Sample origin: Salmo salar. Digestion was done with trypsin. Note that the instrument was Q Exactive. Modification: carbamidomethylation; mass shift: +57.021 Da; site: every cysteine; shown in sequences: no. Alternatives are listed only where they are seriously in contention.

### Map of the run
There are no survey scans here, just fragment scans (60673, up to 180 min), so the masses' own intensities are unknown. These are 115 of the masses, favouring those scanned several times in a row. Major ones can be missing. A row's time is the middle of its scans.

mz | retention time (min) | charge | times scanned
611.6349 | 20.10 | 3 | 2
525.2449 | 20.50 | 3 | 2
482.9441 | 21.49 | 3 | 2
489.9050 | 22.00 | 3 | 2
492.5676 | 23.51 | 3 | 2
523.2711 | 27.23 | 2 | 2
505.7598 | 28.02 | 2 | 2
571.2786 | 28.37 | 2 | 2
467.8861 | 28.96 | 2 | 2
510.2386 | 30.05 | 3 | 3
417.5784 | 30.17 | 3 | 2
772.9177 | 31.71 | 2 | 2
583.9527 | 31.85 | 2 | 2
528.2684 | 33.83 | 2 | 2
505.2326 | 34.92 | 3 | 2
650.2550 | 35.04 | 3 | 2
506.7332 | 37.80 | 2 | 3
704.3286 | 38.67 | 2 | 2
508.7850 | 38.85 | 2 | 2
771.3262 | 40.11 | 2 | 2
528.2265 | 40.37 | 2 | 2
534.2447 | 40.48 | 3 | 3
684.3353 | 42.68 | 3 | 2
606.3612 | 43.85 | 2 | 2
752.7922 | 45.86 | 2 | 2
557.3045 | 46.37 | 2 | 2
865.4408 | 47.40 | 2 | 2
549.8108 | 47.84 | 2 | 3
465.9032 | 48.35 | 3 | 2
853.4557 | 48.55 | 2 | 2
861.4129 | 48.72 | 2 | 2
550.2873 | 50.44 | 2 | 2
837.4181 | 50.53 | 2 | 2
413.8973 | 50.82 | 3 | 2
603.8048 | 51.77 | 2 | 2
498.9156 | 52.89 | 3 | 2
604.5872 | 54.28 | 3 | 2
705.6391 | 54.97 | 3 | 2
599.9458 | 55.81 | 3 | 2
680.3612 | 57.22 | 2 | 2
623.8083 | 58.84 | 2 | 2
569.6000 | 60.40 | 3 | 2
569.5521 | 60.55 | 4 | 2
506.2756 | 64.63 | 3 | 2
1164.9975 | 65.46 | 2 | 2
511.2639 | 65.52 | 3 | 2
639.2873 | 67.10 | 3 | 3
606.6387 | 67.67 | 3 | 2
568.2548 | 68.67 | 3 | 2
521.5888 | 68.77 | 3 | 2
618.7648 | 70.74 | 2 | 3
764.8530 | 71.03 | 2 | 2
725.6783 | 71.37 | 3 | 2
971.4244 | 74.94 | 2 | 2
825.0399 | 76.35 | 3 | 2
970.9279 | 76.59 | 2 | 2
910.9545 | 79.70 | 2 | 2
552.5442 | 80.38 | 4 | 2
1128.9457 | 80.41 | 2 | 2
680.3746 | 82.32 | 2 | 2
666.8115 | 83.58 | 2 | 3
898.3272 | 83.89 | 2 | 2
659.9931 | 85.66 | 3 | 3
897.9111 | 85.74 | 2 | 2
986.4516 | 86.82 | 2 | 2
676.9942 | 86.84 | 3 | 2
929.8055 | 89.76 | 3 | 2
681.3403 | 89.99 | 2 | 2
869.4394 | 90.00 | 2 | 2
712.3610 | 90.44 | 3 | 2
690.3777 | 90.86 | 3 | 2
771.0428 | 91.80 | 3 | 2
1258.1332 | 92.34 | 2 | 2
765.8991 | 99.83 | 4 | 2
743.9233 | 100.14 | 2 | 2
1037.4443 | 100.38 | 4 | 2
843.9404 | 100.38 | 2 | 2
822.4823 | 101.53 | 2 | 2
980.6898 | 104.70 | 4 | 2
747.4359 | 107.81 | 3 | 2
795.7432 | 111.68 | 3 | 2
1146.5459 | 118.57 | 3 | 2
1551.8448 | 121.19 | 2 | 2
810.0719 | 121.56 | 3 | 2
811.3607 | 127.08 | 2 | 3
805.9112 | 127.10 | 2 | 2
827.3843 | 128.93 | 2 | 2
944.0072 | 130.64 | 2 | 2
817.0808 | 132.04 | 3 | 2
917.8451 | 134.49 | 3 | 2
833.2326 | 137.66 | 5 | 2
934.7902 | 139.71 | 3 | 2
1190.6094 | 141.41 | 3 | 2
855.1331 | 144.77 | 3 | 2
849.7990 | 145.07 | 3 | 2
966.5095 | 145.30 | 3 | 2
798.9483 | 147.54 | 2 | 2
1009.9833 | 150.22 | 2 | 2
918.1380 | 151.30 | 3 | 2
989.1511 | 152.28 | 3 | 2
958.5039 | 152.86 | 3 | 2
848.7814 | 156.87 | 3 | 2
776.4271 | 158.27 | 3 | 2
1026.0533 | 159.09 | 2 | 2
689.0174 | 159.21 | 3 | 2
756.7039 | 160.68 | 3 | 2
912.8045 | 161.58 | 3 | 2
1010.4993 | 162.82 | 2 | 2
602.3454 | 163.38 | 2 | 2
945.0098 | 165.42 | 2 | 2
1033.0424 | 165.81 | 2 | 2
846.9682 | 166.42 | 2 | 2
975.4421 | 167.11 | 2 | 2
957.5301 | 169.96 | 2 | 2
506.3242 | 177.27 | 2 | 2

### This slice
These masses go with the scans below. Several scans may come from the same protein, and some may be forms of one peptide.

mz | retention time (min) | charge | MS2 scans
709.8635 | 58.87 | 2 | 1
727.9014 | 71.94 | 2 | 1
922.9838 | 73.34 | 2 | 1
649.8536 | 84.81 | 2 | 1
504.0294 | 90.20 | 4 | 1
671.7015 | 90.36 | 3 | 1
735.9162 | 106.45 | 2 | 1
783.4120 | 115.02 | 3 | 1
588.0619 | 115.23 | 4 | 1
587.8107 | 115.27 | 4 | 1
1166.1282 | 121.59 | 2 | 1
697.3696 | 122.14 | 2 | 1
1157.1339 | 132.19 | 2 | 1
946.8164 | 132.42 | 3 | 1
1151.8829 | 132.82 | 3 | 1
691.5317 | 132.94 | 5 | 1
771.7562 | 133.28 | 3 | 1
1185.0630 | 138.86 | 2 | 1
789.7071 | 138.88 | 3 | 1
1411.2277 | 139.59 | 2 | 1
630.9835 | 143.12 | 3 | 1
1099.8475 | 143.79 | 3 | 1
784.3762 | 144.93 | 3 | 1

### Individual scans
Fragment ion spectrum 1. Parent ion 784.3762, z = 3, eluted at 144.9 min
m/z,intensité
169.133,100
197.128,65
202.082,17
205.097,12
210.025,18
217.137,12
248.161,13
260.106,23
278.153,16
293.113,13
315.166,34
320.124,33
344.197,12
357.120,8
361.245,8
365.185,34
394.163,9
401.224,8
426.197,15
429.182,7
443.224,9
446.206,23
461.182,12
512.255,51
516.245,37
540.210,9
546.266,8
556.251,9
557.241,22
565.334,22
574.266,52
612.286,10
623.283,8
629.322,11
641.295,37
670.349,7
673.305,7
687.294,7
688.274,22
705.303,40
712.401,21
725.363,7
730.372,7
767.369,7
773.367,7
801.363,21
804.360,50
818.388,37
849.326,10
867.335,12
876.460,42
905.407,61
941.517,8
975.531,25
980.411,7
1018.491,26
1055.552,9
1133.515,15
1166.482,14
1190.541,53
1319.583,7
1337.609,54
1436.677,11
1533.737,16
Fragment ions: y2 278.153 | y3 365.185 | y4 512.255 | y5 641.295 | y6 804.360 | y7 905.407 | y8 1018.491 | y9 1133.515 | y10 1190.541 | y11 1337.609 | y12 1436.677 | y13 1533.737 | y13²⁺ 767.369 | b2 260.106 | b4 461.182 | b5 574.266 | b6 705.303 | b7 818.388 | y5-H2O 623.283 | b5-H2O 556.251 | b5-NH3 557.241 | b6-H2O 687.294 | b6-NH3 688.274 | b7-NH3 801.363 | a5 546.266 | int. PV-CO 169.133 | int. PV 197.128 | int. SN 202.082 | int. FG 205.097 | int. YE 293.113 | int. SNI 315.166 | int. FGD 320.124 | int. PVF 344.197 | int. TYE 394.163 | int. QSNI 443.224 | int. SNIM 446.206 | int. PVFGD 516.245
Best match: MQSNIMIPVFGDLTYEFSMK
Confidence: 0.99
Source protein: Apolipoprotein B-100 (LOC106571178, A0A1S3M854)

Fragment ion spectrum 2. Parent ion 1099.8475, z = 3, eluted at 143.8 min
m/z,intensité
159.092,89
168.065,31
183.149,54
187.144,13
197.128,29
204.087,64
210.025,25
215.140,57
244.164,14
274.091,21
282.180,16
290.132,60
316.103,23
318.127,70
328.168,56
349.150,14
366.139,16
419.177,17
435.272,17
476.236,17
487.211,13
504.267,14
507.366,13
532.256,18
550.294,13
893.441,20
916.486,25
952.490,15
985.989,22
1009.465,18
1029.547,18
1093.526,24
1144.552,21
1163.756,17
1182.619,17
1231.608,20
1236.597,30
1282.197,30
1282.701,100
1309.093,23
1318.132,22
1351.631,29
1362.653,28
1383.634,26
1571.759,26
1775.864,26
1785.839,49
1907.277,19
Fragment ions: y4 476.236 | y8 916.486 | y9 1029.547 | y11 1231.608 | y12 1362.653 | y18²⁺ 985.989 | y24²⁺ 1318.132 | y25²⁺ 1383.634 | b2 215.140 | b4 532.256 | y24-H2O²⁺ 1309.093 | b2-H2O 197.128 | b3-H2O 328.168 | a2 187.144 | a4 504.267 | int. TMW 419.177 | imm. W 159.092
Best match: LTMWMSDVFSEAIS[+27.9949]THAMSDIAQQIEEAK
Confidence: 0.20
Competing matches: LTMWMS[+27.9949]DVFSEAISTHAMSDIAQQIEEAK, probability 0.05; LTMWMSDVFS[+27.9949]EAISTHAMSDIAQQIEEAK, probability 0.05; anything else, probability 0.70
Same sequence; the site is what is uncertain.
Source protein: Apolipoprotein B-100 (LOC106571178, A0A1S3M854), if the peptide is right

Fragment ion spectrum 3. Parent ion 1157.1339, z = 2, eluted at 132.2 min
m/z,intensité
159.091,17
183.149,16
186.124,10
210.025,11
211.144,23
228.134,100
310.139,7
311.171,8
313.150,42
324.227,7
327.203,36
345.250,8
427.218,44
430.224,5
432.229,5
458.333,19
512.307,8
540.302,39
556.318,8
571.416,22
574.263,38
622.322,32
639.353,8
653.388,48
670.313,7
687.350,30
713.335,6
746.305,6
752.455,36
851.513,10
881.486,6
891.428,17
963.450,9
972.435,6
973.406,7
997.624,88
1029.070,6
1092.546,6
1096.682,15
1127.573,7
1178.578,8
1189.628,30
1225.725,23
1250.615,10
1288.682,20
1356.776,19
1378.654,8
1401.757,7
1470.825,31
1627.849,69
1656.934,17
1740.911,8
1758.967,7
Fragment ions: y3 345.250 | y4 458.333 | y5 571.416 | y9 997.624 | y10 1096.682 | y11 1225.725 | y12 1356.776 | y13 1470.825 | b2 228.134 | b3 327.203 | b5 556.318 | y15-NH3 1740.911 | b6-H2O 639.353 | int. EVPT 427.218 | int. PTEVL 540.302 | int. PTEVLL 653.388 | imm. W 159.091
Best match: LNVQTTWNMEVPTEVLLVVK
Confidence: 0.99
Source protein: Apolipoprotein B-100 (LOC106571178, A0A1S3M854)

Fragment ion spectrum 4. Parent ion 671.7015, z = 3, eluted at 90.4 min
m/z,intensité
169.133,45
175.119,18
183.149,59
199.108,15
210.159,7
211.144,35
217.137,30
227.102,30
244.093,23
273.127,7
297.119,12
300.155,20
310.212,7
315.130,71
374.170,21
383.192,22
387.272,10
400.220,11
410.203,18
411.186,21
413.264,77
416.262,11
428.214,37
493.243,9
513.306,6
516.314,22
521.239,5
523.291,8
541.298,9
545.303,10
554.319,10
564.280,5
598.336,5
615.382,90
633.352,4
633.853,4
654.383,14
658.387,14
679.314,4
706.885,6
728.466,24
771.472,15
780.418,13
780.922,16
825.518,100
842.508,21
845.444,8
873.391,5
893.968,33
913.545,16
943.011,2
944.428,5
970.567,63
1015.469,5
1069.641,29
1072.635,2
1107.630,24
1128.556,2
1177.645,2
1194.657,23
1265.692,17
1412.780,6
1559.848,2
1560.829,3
Fragment ions: y1 175.119 | y3 416.262 | y4 545.303 | y5 658.387 | y6 771.472 | y7 842.508 | y8 913.545 | y9 970.567 | y10 1107.630 | y10²⁺ 554.319 | y11 1194.657 | y12 1265.692 | y12²⁺ 633.352 | y13²⁺ 706.885 | y14 1559.848 | y14²⁺ 780.418 | y17²⁺ 943.011 | y11-NH3 1177.645 | b2-H2O 210.159 | b2-NH3 211.144 | int. PEF 374.170 | int. PEFF 521.239 | y12²⁺+i 633.853 | y14²⁺+i 780.922
Best match: KVPEFFASHGAALLEQIR
Confidence: 0.99
Source protein: Apolipoprotein B-100 (LOC106571178, A0A1S3M854)

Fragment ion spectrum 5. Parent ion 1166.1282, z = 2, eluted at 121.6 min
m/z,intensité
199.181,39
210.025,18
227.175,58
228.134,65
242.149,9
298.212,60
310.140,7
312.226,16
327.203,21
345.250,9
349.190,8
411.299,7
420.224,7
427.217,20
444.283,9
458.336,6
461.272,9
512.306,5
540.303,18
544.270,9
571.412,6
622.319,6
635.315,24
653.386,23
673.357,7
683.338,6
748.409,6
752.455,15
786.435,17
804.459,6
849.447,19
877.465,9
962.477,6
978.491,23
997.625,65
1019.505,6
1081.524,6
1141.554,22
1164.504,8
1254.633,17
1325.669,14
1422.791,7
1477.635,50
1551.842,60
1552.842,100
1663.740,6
Fragment ions: y3 345.250 | y4 458.336 | y5 571.412 | y9 997.625 | b2 228.134 | b3 327.203
Best match: LNVQTTWNM[+15.9949]EVPTEVLLVVK isolated at M+2
Confidence: 0.80
Competing matches: anything else, probability 0.20
Source protein: Apolipoprotein B-100 (LOC106571178, A0A1S3M854), if the peptide is right

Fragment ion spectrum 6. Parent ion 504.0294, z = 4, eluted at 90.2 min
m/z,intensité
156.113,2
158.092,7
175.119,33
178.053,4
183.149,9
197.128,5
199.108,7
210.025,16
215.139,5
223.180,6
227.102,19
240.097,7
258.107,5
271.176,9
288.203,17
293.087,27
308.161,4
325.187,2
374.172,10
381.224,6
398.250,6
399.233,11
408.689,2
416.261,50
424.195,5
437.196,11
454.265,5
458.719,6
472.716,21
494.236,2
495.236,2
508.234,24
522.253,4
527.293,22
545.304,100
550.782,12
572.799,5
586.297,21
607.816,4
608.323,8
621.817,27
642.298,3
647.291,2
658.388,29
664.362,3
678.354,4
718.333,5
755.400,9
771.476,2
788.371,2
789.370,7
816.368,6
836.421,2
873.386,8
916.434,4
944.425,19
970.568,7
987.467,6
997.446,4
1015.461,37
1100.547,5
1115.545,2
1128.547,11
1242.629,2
The same neutral mass as scan 4, in a different charge state and at about the same time. Recurring here: scan 4's y1, y3, y4, y5, y6 and y9.
Fragment ions: y1 175.119 | y2 288.203 | y3 416.261 | y4 545.304 | y5 658.388 | y6 771.476 | y9 970.568 | b4 454.265 | b10 1100.547 | b10²⁺ 550.782 | b11²⁺ 586.297 | b12 1242.629 | b12²⁺ 621.817 | b13²⁺ 678.354 | y1-NH3 158.092 | y2-NH3 271.176 | y3-H2O 398.250 | y3-NH3 399.233 | y4-H2O 527.293 | y15-NH3²⁺ 836.421 | int. VP 197.128 | int. PE-CO 199.108 | int. PE 227.102 | int. EQ-H2O 240.097 | int. EQ 258.107 | int. PEF 374.172
Best match: KVPEFFASHGAALLEQIR
Confidence: 0.99
Source protein: Apolipoprotein B-100 (LOC106571178, A0A1S3M854)

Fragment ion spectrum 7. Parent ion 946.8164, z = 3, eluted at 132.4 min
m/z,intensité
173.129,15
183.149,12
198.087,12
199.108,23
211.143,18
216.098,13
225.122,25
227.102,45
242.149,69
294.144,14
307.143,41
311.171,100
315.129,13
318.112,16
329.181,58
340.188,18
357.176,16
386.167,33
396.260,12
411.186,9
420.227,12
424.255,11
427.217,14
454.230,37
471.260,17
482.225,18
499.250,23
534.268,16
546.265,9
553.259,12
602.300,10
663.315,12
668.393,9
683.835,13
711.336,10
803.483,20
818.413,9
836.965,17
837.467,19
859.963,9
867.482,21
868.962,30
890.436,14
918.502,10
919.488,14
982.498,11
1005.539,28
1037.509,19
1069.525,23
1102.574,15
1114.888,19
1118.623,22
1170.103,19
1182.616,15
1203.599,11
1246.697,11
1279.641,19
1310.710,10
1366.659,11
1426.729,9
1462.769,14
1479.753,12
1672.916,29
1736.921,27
Fragment ions: y7 867.482 | y8 982.498 | y9 1069.525 | y10 1182.616 | y11 1310.710 | y15 1736.921 | y15²⁺ 868.962 | y16²⁺ 919.488 | y21²⁺ 1170.103 | b4 386.167 | b5 499.250 | y8-CH4SO 918.502 | y9-CH4SO 1005.539 | y10-CH4SO 1118.623 | y15-CH4SO 1672.916 | y15-CH4SO²⁺ 836.965 | y15-H2O²⁺ 859.963 | b5-NH3 482.225 | b6-NH3 553.259 | int. AEN 315.129 | int. AMD 318.112 | int. ENI 357.176 | int. DLTP 427.217 | int. PITDKL 668.393 | y15-CH4SO²⁺+i 837.467
Best match: AAENIAAMDLTPITDKLSDSVM[+15.9949]FVLR isolated at M+1
Confidence: 0.90
Source protein: Apolipoprotein B-100 (LOC106571178, A0A1S3M854)

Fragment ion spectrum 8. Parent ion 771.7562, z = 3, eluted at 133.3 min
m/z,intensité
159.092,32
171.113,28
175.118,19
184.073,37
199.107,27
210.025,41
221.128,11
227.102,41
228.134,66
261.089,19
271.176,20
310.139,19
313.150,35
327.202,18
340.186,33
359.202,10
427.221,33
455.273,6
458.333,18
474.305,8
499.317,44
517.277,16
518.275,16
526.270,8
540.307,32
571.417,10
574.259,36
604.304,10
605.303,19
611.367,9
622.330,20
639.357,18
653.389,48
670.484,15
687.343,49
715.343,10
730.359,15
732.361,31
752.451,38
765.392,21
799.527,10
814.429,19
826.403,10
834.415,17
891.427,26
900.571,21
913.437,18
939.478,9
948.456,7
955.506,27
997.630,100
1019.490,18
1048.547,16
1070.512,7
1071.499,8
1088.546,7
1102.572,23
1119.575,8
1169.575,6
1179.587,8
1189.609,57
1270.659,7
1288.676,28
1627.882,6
Same neutral mass as scan 3, in a different charge state. The peaks in common include scan 3's b2, b3, y4, y5 and y9.
Fragment ions: y4 458.333 | y5 571.417 | y6 670.484 | y7 799.527 | y8 900.571 | y9 997.630 | y9²⁺ 499.317 | b2 228.134 | b3 327.202 | b7-NH3 826.403 | b9-H2O 1070.512 | b9-NH3 1071.499 | int. EVPT 427.221 | int. PTEVLL 653.389 | imm. W 159.092
Best match: LNVQTTWNMEVPTEVLLVVK
Confidence: 0.90
Source protein: Apolipoprotein B-100 (LOC106571178, A0A1S3M854)

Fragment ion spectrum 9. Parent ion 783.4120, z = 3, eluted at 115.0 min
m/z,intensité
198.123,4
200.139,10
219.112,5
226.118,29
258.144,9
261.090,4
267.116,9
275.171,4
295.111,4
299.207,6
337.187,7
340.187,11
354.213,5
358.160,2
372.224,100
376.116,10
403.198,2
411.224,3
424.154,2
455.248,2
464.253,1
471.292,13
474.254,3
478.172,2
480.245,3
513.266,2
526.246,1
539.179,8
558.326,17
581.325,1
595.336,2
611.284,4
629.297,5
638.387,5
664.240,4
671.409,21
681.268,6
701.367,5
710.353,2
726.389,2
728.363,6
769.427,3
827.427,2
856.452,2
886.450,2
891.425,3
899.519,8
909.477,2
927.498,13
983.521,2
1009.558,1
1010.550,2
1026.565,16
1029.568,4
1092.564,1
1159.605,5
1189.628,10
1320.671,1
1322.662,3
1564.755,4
Fragment ions: y2 275.171 | y3 372.224 | y4 471.292 | y5 558.326 | y6 671.409 | y8 899.519 | y10 1159.605 | y11 1322.662 | b2 200.139 | b3 299.207 | b6 638.387 | b7 769.427 | b8 856.452 | b9 927.498 | b9²⁺ 464.253 | b10 1026.565 | b11 1189.628 | b12 1320.671 | b14 1564.755 | y2-NH3 258.144 | y3-H2O 354.213 | y9-H2O 1010.550 | b9-H2O 909.477 | b9-H2O²⁺ 455.248 | b20-H2O²⁺ 1092.564 | int. PQ-CO 198.123 | int. PQ 226.118 | int. ME 261.090 | int. YM-CO 267.116 | int. YM 295.111 | int. PEI 340.187 | int. EDI 358.160 | int. MED 376.116 | int. IMSA 403.198 | int. YME 424.154 | int. YMED 539.179 | int. PEIMSA 629.297
Best match: AKVPEIMSAVYMEDILSVPQK
Confidence: 0.99
Source protein: Apolipoprotein B-100 (LOC106571178, A0A1S3M854)

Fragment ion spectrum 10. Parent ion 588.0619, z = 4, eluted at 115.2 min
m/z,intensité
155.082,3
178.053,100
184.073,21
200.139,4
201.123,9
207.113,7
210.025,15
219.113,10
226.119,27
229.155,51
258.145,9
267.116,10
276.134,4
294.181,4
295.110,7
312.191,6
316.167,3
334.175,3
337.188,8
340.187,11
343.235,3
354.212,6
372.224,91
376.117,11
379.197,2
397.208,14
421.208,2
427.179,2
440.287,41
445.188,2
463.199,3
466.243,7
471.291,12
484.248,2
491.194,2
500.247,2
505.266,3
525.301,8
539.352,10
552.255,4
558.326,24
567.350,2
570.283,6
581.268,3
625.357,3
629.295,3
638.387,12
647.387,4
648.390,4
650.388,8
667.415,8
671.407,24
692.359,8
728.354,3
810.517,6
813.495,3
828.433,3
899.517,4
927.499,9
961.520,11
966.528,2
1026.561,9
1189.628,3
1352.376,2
Fragment ions: y3 372.224 | y4 471.291 | y5 558.326 | y6 671.407 | y8 899.517 | b2 200.139 | b5 525.301 | b6 638.387 | b9 927.499 | b10 1026.561 | b11 1189.628 | y2-NH3 258.145 | y3-H2O 354.212 | b10-NH3²⁺ 505.266 | int. AVY 334.175 | int. PEI 340.187 | int. MED 376.117 | int. SAVY 421.208 | int. PEIMSA 629.295
Best match: AKVPEIMSAVYMEDILSVPQK isolated at M+1
Confidence: 0.99
Source protein: Apolipoprotein B-100 (LOC106571178, A0A1S3M854)

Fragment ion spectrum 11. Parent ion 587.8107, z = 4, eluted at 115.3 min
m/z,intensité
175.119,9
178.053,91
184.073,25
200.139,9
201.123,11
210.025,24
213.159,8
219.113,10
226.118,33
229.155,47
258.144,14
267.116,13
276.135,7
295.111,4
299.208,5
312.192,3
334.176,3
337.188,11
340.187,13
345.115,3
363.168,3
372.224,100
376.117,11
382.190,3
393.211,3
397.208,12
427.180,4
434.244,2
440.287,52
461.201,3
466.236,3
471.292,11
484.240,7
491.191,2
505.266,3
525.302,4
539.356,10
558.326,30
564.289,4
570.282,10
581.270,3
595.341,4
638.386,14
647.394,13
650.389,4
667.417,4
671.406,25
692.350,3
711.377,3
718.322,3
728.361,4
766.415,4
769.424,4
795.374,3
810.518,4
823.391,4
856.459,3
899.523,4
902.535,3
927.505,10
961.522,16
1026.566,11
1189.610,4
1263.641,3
Same neutral mass as scan 9, at another charge and at about the same time. Recurring here: scan 9's b8, b9, b10, y3, y4, y5, y6 and y8.
Fragment ions: y3 372.224 | y4 471.292 | y5 558.326 | y6 671.406 | y8 899.523 | y12²⁺ 711.377 | b2 200.139 | b3 299.208 | b5 525.302 | b6 638.386 | b7 769.424 | b8 856.459 | b9 927.505 | b10 1026.566 | y2-NH3 258.144 | b10-NH3²⁺ 505.266 | int. AVY 334.176 | int. PEI 340.187 | int. MED 376.117
Best match: AKVPEIMSAVYMEDILSVPQK
Confidence: 0.99
Source protein: Apolipoprotein B-100 (LOC106571178, A0A1S3M854)

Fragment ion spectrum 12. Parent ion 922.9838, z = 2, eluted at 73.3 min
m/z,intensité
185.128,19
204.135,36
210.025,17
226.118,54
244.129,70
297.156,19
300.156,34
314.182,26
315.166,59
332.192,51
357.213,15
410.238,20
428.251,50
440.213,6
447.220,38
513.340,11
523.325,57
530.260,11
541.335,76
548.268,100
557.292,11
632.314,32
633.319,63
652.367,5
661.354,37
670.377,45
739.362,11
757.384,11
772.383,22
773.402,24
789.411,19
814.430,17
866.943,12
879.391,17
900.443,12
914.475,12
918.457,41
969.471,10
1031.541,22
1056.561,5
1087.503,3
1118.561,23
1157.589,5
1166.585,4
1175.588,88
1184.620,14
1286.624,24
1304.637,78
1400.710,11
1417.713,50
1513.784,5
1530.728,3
Fragment ions: y2 204.135 | y3 332.192 | y4 447.220 | y5 548.268 | y6 661.354 | y7 789.411 | y8 918.457 | y9 1031.541 | y10 1118.561 | y11 1175.588 | y12 1304.637 | y13 1417.713 | y14²⁺ 773.402 | b2 185.128 | b3 300.156 | b4 428.251 | b5 541.335 | b6 670.377 | b8 814.430 | b10 1056.561 | b11 1184.620 | b14 1513.784 | b14²⁺ 757.384 | y3-H2O 314.182 | y3-NH3 315.166 | y5-H2O 530.260 | y7-NH3 772.383 | y8-H2O 900.443 | y11-H2O 1157.589 | y12-H2O 1286.624 | y13-NH3 1400.710 | b4-H2O 410.238 | b5-H2O 523.325 | b6-H2O 652.367 | a5 513.340 | precursor-NH3²⁺ 914.475 | int. DK 244.129 | int. DKL 357.213
Best match: IADKLEGSIEQITDQGK
Confidence: 0.99
Source protein: Apolipoprotein B-100 (LOC106571178, A0A1S3M854)

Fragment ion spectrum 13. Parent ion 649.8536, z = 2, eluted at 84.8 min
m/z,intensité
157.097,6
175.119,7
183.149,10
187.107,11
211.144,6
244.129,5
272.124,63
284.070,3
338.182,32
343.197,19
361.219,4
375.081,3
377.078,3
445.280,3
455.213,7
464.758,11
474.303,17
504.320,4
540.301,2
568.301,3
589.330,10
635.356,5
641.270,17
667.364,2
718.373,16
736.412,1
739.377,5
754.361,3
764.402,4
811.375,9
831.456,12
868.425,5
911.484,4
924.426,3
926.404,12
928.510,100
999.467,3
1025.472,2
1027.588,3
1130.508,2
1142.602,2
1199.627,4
Fragment ions: y1 175.119 | y3 361.219 | y4 474.303 | y5 589.330 | y6 718.373 | y7 831.456 | y8 928.510 | y8²⁺ 464.758 | y10 1142.602 | y11 1199.627 | b2 157.097 | b3 272.124 | y8-NH3 911.484 | a3 244.129 | int. PL-CO 183.149 | int. VS 187.107 | int. PL 211.144 | int. PLED 455.213 | int. PLEDI 568.301 | int. PLEDIV 667.364
Best match: VGDVPLEDIVSR
Confidence: 0.99
Source protein: Apolipoprotein B-100 (LOC106571178, A0A1S3M854)

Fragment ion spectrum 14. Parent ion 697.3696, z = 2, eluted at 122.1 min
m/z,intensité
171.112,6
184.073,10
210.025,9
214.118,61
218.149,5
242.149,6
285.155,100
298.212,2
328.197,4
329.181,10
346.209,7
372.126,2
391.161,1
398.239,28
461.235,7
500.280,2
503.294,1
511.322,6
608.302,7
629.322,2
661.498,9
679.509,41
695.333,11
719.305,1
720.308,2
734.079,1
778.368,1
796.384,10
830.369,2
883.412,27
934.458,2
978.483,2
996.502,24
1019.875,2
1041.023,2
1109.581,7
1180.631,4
Fragment ions: y2 218.149 | y3 346.209 | y4 461.235 | y5 608.302 | y6 695.333 | y7 796.384 | y8 883.412 | y9 996.502 | y10 1109.581 | b2 214.118 | b3 285.155 | b4 398.239 | b5 511.322 | y3-H2O 328.197 | y3-NH3 329.181 | y7-H2O 778.368 | y9-H2O 978.483 | int. VA 171.112 | int. AIL 298.212 | int. FDQ 391.161
Best match: [+43.0058]-AVAILSTSFDQAK
Confidence: 0.90
Source protein: Apolipoprotein B-100 (LOC106571178, A0A1S3M854)

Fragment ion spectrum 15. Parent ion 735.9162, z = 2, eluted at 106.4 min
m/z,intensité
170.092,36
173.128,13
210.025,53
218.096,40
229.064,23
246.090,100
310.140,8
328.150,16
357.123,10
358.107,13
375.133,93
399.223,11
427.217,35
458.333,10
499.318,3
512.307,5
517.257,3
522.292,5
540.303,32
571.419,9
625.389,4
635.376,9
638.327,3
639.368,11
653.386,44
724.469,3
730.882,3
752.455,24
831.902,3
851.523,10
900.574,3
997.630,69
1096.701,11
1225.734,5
Compared with scan 8, the neutral mass is about 842.43 Da lighter. Recurring here: that scan's y4, y5, y8, y9 and y9²⁺.
Fragment ions: y4 458.333 | y5 571.419 | y8 900.574 | y9 997.630 | y9²⁺ 499.318 | y10 1096.701 | y11 1225.734 | b2 246.090 | b3 375.133 | b2-NH3 229.064 | b3-H2O 357.123 | b3-NH3 358.107 | a2 218.096 | int. PTE-H2O 310.140 | int. PTE 328.150 | int. EVPT 427.217 | int. PTEVL 540.303 | int. PTEVLL 653.386
Best match: NMEVPTEVLLVVK
Confidence: 0.99
Source protein: Apolipoprotein B-100 (LOC106571178, A0A1S3M854)

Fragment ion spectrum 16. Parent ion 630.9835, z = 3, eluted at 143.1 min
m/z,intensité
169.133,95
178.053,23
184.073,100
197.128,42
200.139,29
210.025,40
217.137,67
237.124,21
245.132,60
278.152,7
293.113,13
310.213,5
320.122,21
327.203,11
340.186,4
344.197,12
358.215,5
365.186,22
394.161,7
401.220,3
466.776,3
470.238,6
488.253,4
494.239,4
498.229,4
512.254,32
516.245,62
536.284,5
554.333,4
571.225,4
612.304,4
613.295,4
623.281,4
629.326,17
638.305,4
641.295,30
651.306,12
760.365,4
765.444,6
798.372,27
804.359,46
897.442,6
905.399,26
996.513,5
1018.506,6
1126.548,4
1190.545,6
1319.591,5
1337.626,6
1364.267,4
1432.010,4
Against scan 1, this peptide measures about 460.18 Da lighter. The peaks in common include that scan's y3, y4, y5, y6, y7, y8, y10 and y11. Moved by the same mass: that scan's b6 to 245.132 (b2 here), b7 to 358.215 (b3 here).
Fragment ions: y2 278.152 | y3 365.186 | y4 512.254 | y5 641.295 | y6 804.359 | y7 905.399 | y8 1018.506 | y10 1190.545 | y11 1337.626 | b2 245.132 | b3 358.215 | b5 554.333 | y4-H2O 494.239 | y5-H2O 623.281 | y11-H2O 1319.591 | a2 217.137 | int. IPV 310.213 | int. FGD 320.122 | int. PVF 344.197 | int. TYE 394.161 | int. PVFG 401.220 | int. PVFGD 516.245 | int. PVFGDL 629.326
Best match: IMIPVFGDLTYEFSMK
Confidence: 0.99
Source protein: Apolipoprotein B-100 (LOC106571178, A0A1S3M854)

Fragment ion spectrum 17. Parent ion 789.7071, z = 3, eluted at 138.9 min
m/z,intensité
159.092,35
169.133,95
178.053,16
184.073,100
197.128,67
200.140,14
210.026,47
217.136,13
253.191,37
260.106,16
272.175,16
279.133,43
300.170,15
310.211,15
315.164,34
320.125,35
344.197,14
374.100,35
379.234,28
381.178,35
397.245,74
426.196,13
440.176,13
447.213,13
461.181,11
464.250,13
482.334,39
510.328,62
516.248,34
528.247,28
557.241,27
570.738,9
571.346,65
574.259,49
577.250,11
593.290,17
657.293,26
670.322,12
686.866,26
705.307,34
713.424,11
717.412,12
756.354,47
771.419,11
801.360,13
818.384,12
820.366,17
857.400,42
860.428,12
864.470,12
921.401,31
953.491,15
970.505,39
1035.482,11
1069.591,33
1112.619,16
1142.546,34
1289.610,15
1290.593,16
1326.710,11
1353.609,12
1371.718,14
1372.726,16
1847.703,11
Compared with scan 1, the neutral mass is about 15.99 Da heavier. Shared peaks include scan 1's b2, b4, b5, b6 and b7. Moved by the same mass: scan 1's y3 to 381.178, y4 to 528.247, y5 to 657.293, y6 to 820.366, y7 to 921.401.
Fragment ions: y3 381.178 | y4 528.247 | y5 657.293 | y6 820.366 | y7 921.401 | y11 1353.609 | b2 260.106 | b4 461.181 | b5 574.259 | b6 705.307 | b7 818.384 | y4-CH4SO 464.250 | y5-CH4SO 593.290 | y6-CH4SO 756.354 | y7-CH4SO 857.400 | y11-CH4SO 1289.610 | b5-NH3 557.241 | b7-NH3 801.360
Best match: MQSNIMIPVFGDLTYEFSM[+15.9949]K
Confidence: 0.99
Source protein: Apolipoprotein B-100 (LOC106571178, A0A1S3M854)

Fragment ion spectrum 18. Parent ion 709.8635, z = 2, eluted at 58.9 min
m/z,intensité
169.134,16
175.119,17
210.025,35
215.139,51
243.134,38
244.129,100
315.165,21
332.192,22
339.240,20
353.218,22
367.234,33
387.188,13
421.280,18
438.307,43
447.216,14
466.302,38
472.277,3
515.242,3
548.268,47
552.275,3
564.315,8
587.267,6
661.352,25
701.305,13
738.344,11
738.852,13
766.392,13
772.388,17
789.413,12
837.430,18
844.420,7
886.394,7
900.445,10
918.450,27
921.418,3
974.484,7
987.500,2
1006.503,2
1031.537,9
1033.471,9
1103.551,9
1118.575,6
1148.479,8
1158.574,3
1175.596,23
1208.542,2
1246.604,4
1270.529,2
Fragment ions: y3 332.192 | y4 447.216 | y5 548.268 | y6 661.352 | y7 789.413 | y8 918.450 | y9 1031.537 | y10 1118.575 | y11 1175.596 | b2 243.134 | b4 387.188 | y3-NH3 315.165 | y7-NH3 772.388 | y8-H2O 900.445 | y11-NH3 1158.574 | a2 215.139
Best match: LEGSIEQITDQGK isolated at M+1
Confidence: 0.99
Source protein: Apolipoprotein B-100 (LOC106571178, A0A1S3M854)

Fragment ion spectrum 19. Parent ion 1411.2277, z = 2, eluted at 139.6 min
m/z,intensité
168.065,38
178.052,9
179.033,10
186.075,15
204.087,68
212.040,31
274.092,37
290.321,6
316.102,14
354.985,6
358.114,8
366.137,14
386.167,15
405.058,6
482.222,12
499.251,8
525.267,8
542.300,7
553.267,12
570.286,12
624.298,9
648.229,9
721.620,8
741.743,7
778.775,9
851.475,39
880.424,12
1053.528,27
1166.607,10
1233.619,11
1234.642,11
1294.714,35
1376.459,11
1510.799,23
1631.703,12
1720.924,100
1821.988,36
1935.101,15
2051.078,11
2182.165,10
Fragment ions: y7 851.475 | y9 1053.528 | y10 1166.607 | y11 1294.714 | y13 1510.799 | y15 1720.924 | y16 1821.988 | b4 386.167 | b5 499.251 | b6 570.286 | b5-NH3 482.222 | b6-NH3 553.267 | b7-NH3 624.298
Best match: AAENIAAMDLTPITDKLSDSVMFVLR
Confidence: 0.90
Source protein: Apolipoprotein B-100 (LOC106571178, A0A1S3M854)

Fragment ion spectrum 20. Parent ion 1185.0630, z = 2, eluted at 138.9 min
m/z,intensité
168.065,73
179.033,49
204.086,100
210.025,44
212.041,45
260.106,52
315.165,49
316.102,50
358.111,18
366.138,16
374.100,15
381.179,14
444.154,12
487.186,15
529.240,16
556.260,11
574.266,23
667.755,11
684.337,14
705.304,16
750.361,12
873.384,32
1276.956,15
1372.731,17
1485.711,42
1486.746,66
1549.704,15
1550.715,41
Fragment ions: y3 381.179 | b2 260.106 | b5 574.266 | b6 705.304 | b4-NH3 444.154
Best match: MQSNIMIPVFGDLTYEFSM[+15.9949]K isolated at M+2
Confidence: 0.90
Source protein: Apolipoprotein B-100 (LOC106571178, A0A1S3M854)

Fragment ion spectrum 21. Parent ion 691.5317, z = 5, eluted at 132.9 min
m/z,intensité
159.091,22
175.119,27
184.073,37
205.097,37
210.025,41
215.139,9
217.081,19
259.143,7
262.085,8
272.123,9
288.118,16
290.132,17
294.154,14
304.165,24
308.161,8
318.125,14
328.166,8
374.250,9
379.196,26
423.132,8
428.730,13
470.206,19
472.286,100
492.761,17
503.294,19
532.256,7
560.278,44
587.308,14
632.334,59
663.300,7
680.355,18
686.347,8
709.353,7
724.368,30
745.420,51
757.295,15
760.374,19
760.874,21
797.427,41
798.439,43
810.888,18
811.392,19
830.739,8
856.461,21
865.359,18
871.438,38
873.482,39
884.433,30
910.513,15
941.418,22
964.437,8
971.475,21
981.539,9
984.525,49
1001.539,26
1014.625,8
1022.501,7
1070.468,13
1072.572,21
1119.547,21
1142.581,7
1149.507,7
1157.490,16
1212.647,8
Fragment ions: y1 175.119 | y3 374.250 | y4 503.294 | y5 632.334 | y6 745.420 | y7 873.482 | y8 1001.539 | y9 1072.572 | y22³⁺ 830.739 | b2 215.139 | b4 532.256 | b5 663.300 | b7 865.359 | b8 964.437 | y5-NH3²⁺ 308.161 | y7-NH3 856.461 | y7-NH3²⁺ 428.730 | y8-NH3 984.525 | y8-NH3²⁺ 492.761 | y20-H2O²⁺ 1119.547 | b3-H2O 328.166 | int. SEA 288.118 | imm. W 159.091
Best match: LTMWMSDVFSEAISTHAMS[+27.9949]DIAQQIEEAKR
Confidence: 0.10
Competing matches: LTMWMSDVFSEAIS[+27.9949]THAMSDIAQQIEEAKR, probability 0.10; LTMWMSDVFS[+27.9949]EAISTHAMSDIAQQIEEAKR, probability 0.10; anything else, probability 0.70
Same sequence; the site is what is uncertain.
Source protein: Apolipoprotein B-100 (LOC106571178, A0A1S3M854), if the peptide is right

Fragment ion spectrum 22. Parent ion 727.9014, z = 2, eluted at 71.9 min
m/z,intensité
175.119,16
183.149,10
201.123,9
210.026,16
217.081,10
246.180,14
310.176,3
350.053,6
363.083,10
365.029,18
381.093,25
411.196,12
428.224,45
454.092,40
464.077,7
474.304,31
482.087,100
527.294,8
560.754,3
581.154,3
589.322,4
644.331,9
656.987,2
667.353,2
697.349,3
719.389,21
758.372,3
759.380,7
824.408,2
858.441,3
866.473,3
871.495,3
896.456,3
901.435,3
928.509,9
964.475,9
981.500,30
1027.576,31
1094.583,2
Relative to scan 13, this peptide measures about 156.10 Da heavier. Shared peaks include that scan's y1, y4 and y8. Moved by the same mass: scan 13's b3 to 428.224 (b4 here).
Fragment ions: y1 175.119 | y4 474.304 | y8 928.509 | y9 1027.576 | b4 428.224 | b5 527.294 | b8 866.473 | b9 981.500 | b10 1094.583 | b4-NH3 411.196 | b9-NH3 964.475 | precursor-NH3²⁺ 719.389
Best match: RVGDVPLEDIVSR
Confidence: 0.99
Source protein: Apolipoprotein B-100 (LOC106571178, A0A1S3M854)

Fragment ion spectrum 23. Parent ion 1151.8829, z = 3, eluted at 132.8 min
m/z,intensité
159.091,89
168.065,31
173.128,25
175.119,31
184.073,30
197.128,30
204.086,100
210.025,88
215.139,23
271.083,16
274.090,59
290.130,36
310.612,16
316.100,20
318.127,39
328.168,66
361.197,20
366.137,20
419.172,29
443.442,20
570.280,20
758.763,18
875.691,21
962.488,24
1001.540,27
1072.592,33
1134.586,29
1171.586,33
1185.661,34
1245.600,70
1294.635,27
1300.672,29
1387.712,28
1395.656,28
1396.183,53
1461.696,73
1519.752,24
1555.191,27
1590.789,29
Fragment ions: y1 175.119 | y8 1001.540 | y9 1072.592 | y10 1185.661 | y11 1300.672 | y12 1387.712 | y22²⁺ 1245.600 | y25²⁺ 1396.183 | y26²⁺ 1461.696 | b2 215.139 | b2-H2O 197.128 | b3-H2O 328.168 | int. MW-CO 290.130 | int. MW 318.127 | imm. W 159.091
Best match: LTMWMSDVFS[+27.9949]EAISTHAMSDIAQQIEEAKR
Confidence: 0.15
Competing matches: LTMWMSDVFSEAIS[+27.9949]THAMSDIAQQIEEAKR, probability 0.15; anything else, probability 0.70
Same sequence; the site is what is uncertain.
Source protein: Apolipoprotein B-100 (LOC106571178, A0A1S3M854), if the peptide is right

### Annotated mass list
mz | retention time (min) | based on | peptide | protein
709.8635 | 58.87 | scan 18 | LEGSIEQITDQGK isolated at M+1 | Apolipoprotein B-100 (A0A1S3M854)
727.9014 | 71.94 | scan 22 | RVGDVPLEDIVSR | Apolipoprotein B-100 (A0A1S3M854)
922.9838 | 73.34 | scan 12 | IADKLEGSIEQITDQGK | Apolipoprotein B-100 (A0A1S3M854)
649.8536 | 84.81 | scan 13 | VGDVPLEDIVSR | Apolipoprotein B-100 (A0A1S3M854)
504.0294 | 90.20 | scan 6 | KVPEFFASHGAALLEQIR | Apolipoprotein B-100 (A0A1S3M854)
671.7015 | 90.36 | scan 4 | KVPEFFASHGAALLEQIR | Apolipoprotein B-100 (A0A1S3M854)
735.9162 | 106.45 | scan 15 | NMEVPTEVLLVVK | Apolipoprotein B-100 (A0A1S3M854)
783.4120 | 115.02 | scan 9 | AKVPEIMSAVYMEDILSVPQK | Apolipoprotein B-100 (A0A1S3M854)
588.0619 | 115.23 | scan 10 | AKVPEIMSAVYMEDILSVPQK isolated at M+1 | Apolipoprotein B-100 (A0A1S3M854)
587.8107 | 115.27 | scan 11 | AKVPEIMSAVYMEDILSVPQK | Apolipoprotein B-100 (A0A1S3M854)
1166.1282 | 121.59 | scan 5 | LNVQTTWNM[+15.9949]EVPTEVLLVVK isolated at M+2 (uncertain) | Apolipoprotein B-100 (A0A1S3M854), if the peptide is right
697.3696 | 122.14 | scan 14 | [+43.0058]-AVAILSTSFDQAK | Apolipoprotein B-100 (A0A1S3M854)
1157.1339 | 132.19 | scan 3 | LNVQTTWNMEVPTEVLLVVK | Apolipoprotein B-100 (A0A1S3M854)
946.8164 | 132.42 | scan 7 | AAENIAAMDLTPITDKLSDSVM[+15.9949]FVLR isolated at M+1 | Apolipoprotein B-100 (A0A1S3M854)
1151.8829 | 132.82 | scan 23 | LTMWMSDVFS[+27.9949]EAISTHAMSDIAQQIEEAKR (only a guess) | Apolipoprotein B-100 (A0A1S3M854), if the peptide is right
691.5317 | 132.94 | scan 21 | LTMWMSDVFSEAISTHAMS[+27.9949]DIAQQIEEAKR (only a guess) | Apolipoprotein B-100 (A0A1S3M854), if the peptide is right
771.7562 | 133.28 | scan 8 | LNVQTTWNMEVPTEVLLVVK | Apolipoprotein B-100 (A0A1S3M854)
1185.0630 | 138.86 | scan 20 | MQSNIMIPVFGDLTYEFSM[+15.9949]K isolated at M+2 | Apolipoprotein B-100 (A0A1S3M854)
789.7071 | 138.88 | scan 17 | MQSNIMIPVFGDLTYEFSM[+15.9949]K | Apolipoprotein B-100 (A0A1S3M854)
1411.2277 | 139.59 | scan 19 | AAENIAAMDLTPITDKLSDSVMFVLR | Apolipoprotein B-100 (A0A1S3M854)
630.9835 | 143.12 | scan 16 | IMIPVFGDLTYEFSMK | Apolipoprotein B-100 (A0A1S3M854)
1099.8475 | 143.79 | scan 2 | LTMWMSDVFSEAIS[+27.9949]THAMSDIAQQIEEAK (only a guess) | Apolipoprotein B-100 (A0A1S3M854), if the peptide is right
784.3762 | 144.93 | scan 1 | MQSNIMIPVFGDLTYEFSMK | Apolipoprotein B-100 (A0A1S3M854)

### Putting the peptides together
- Scans 1, 3, 4, 6, 7, 8, 9, 10, 11, 12, 13, 14, 15, 16, 17, 18, 19, 20 and 22: 12 peptides of Apolipoprotein B-100 (LOC106571178, A0A1S3M854). These scans cover residues 2712-2724, 2789-2808, 2972-3029, 3035-3060, 3114-3131 and 3170-3182 of its 3313 residues. Scans 2, 5, 21 and 23 may belong here too.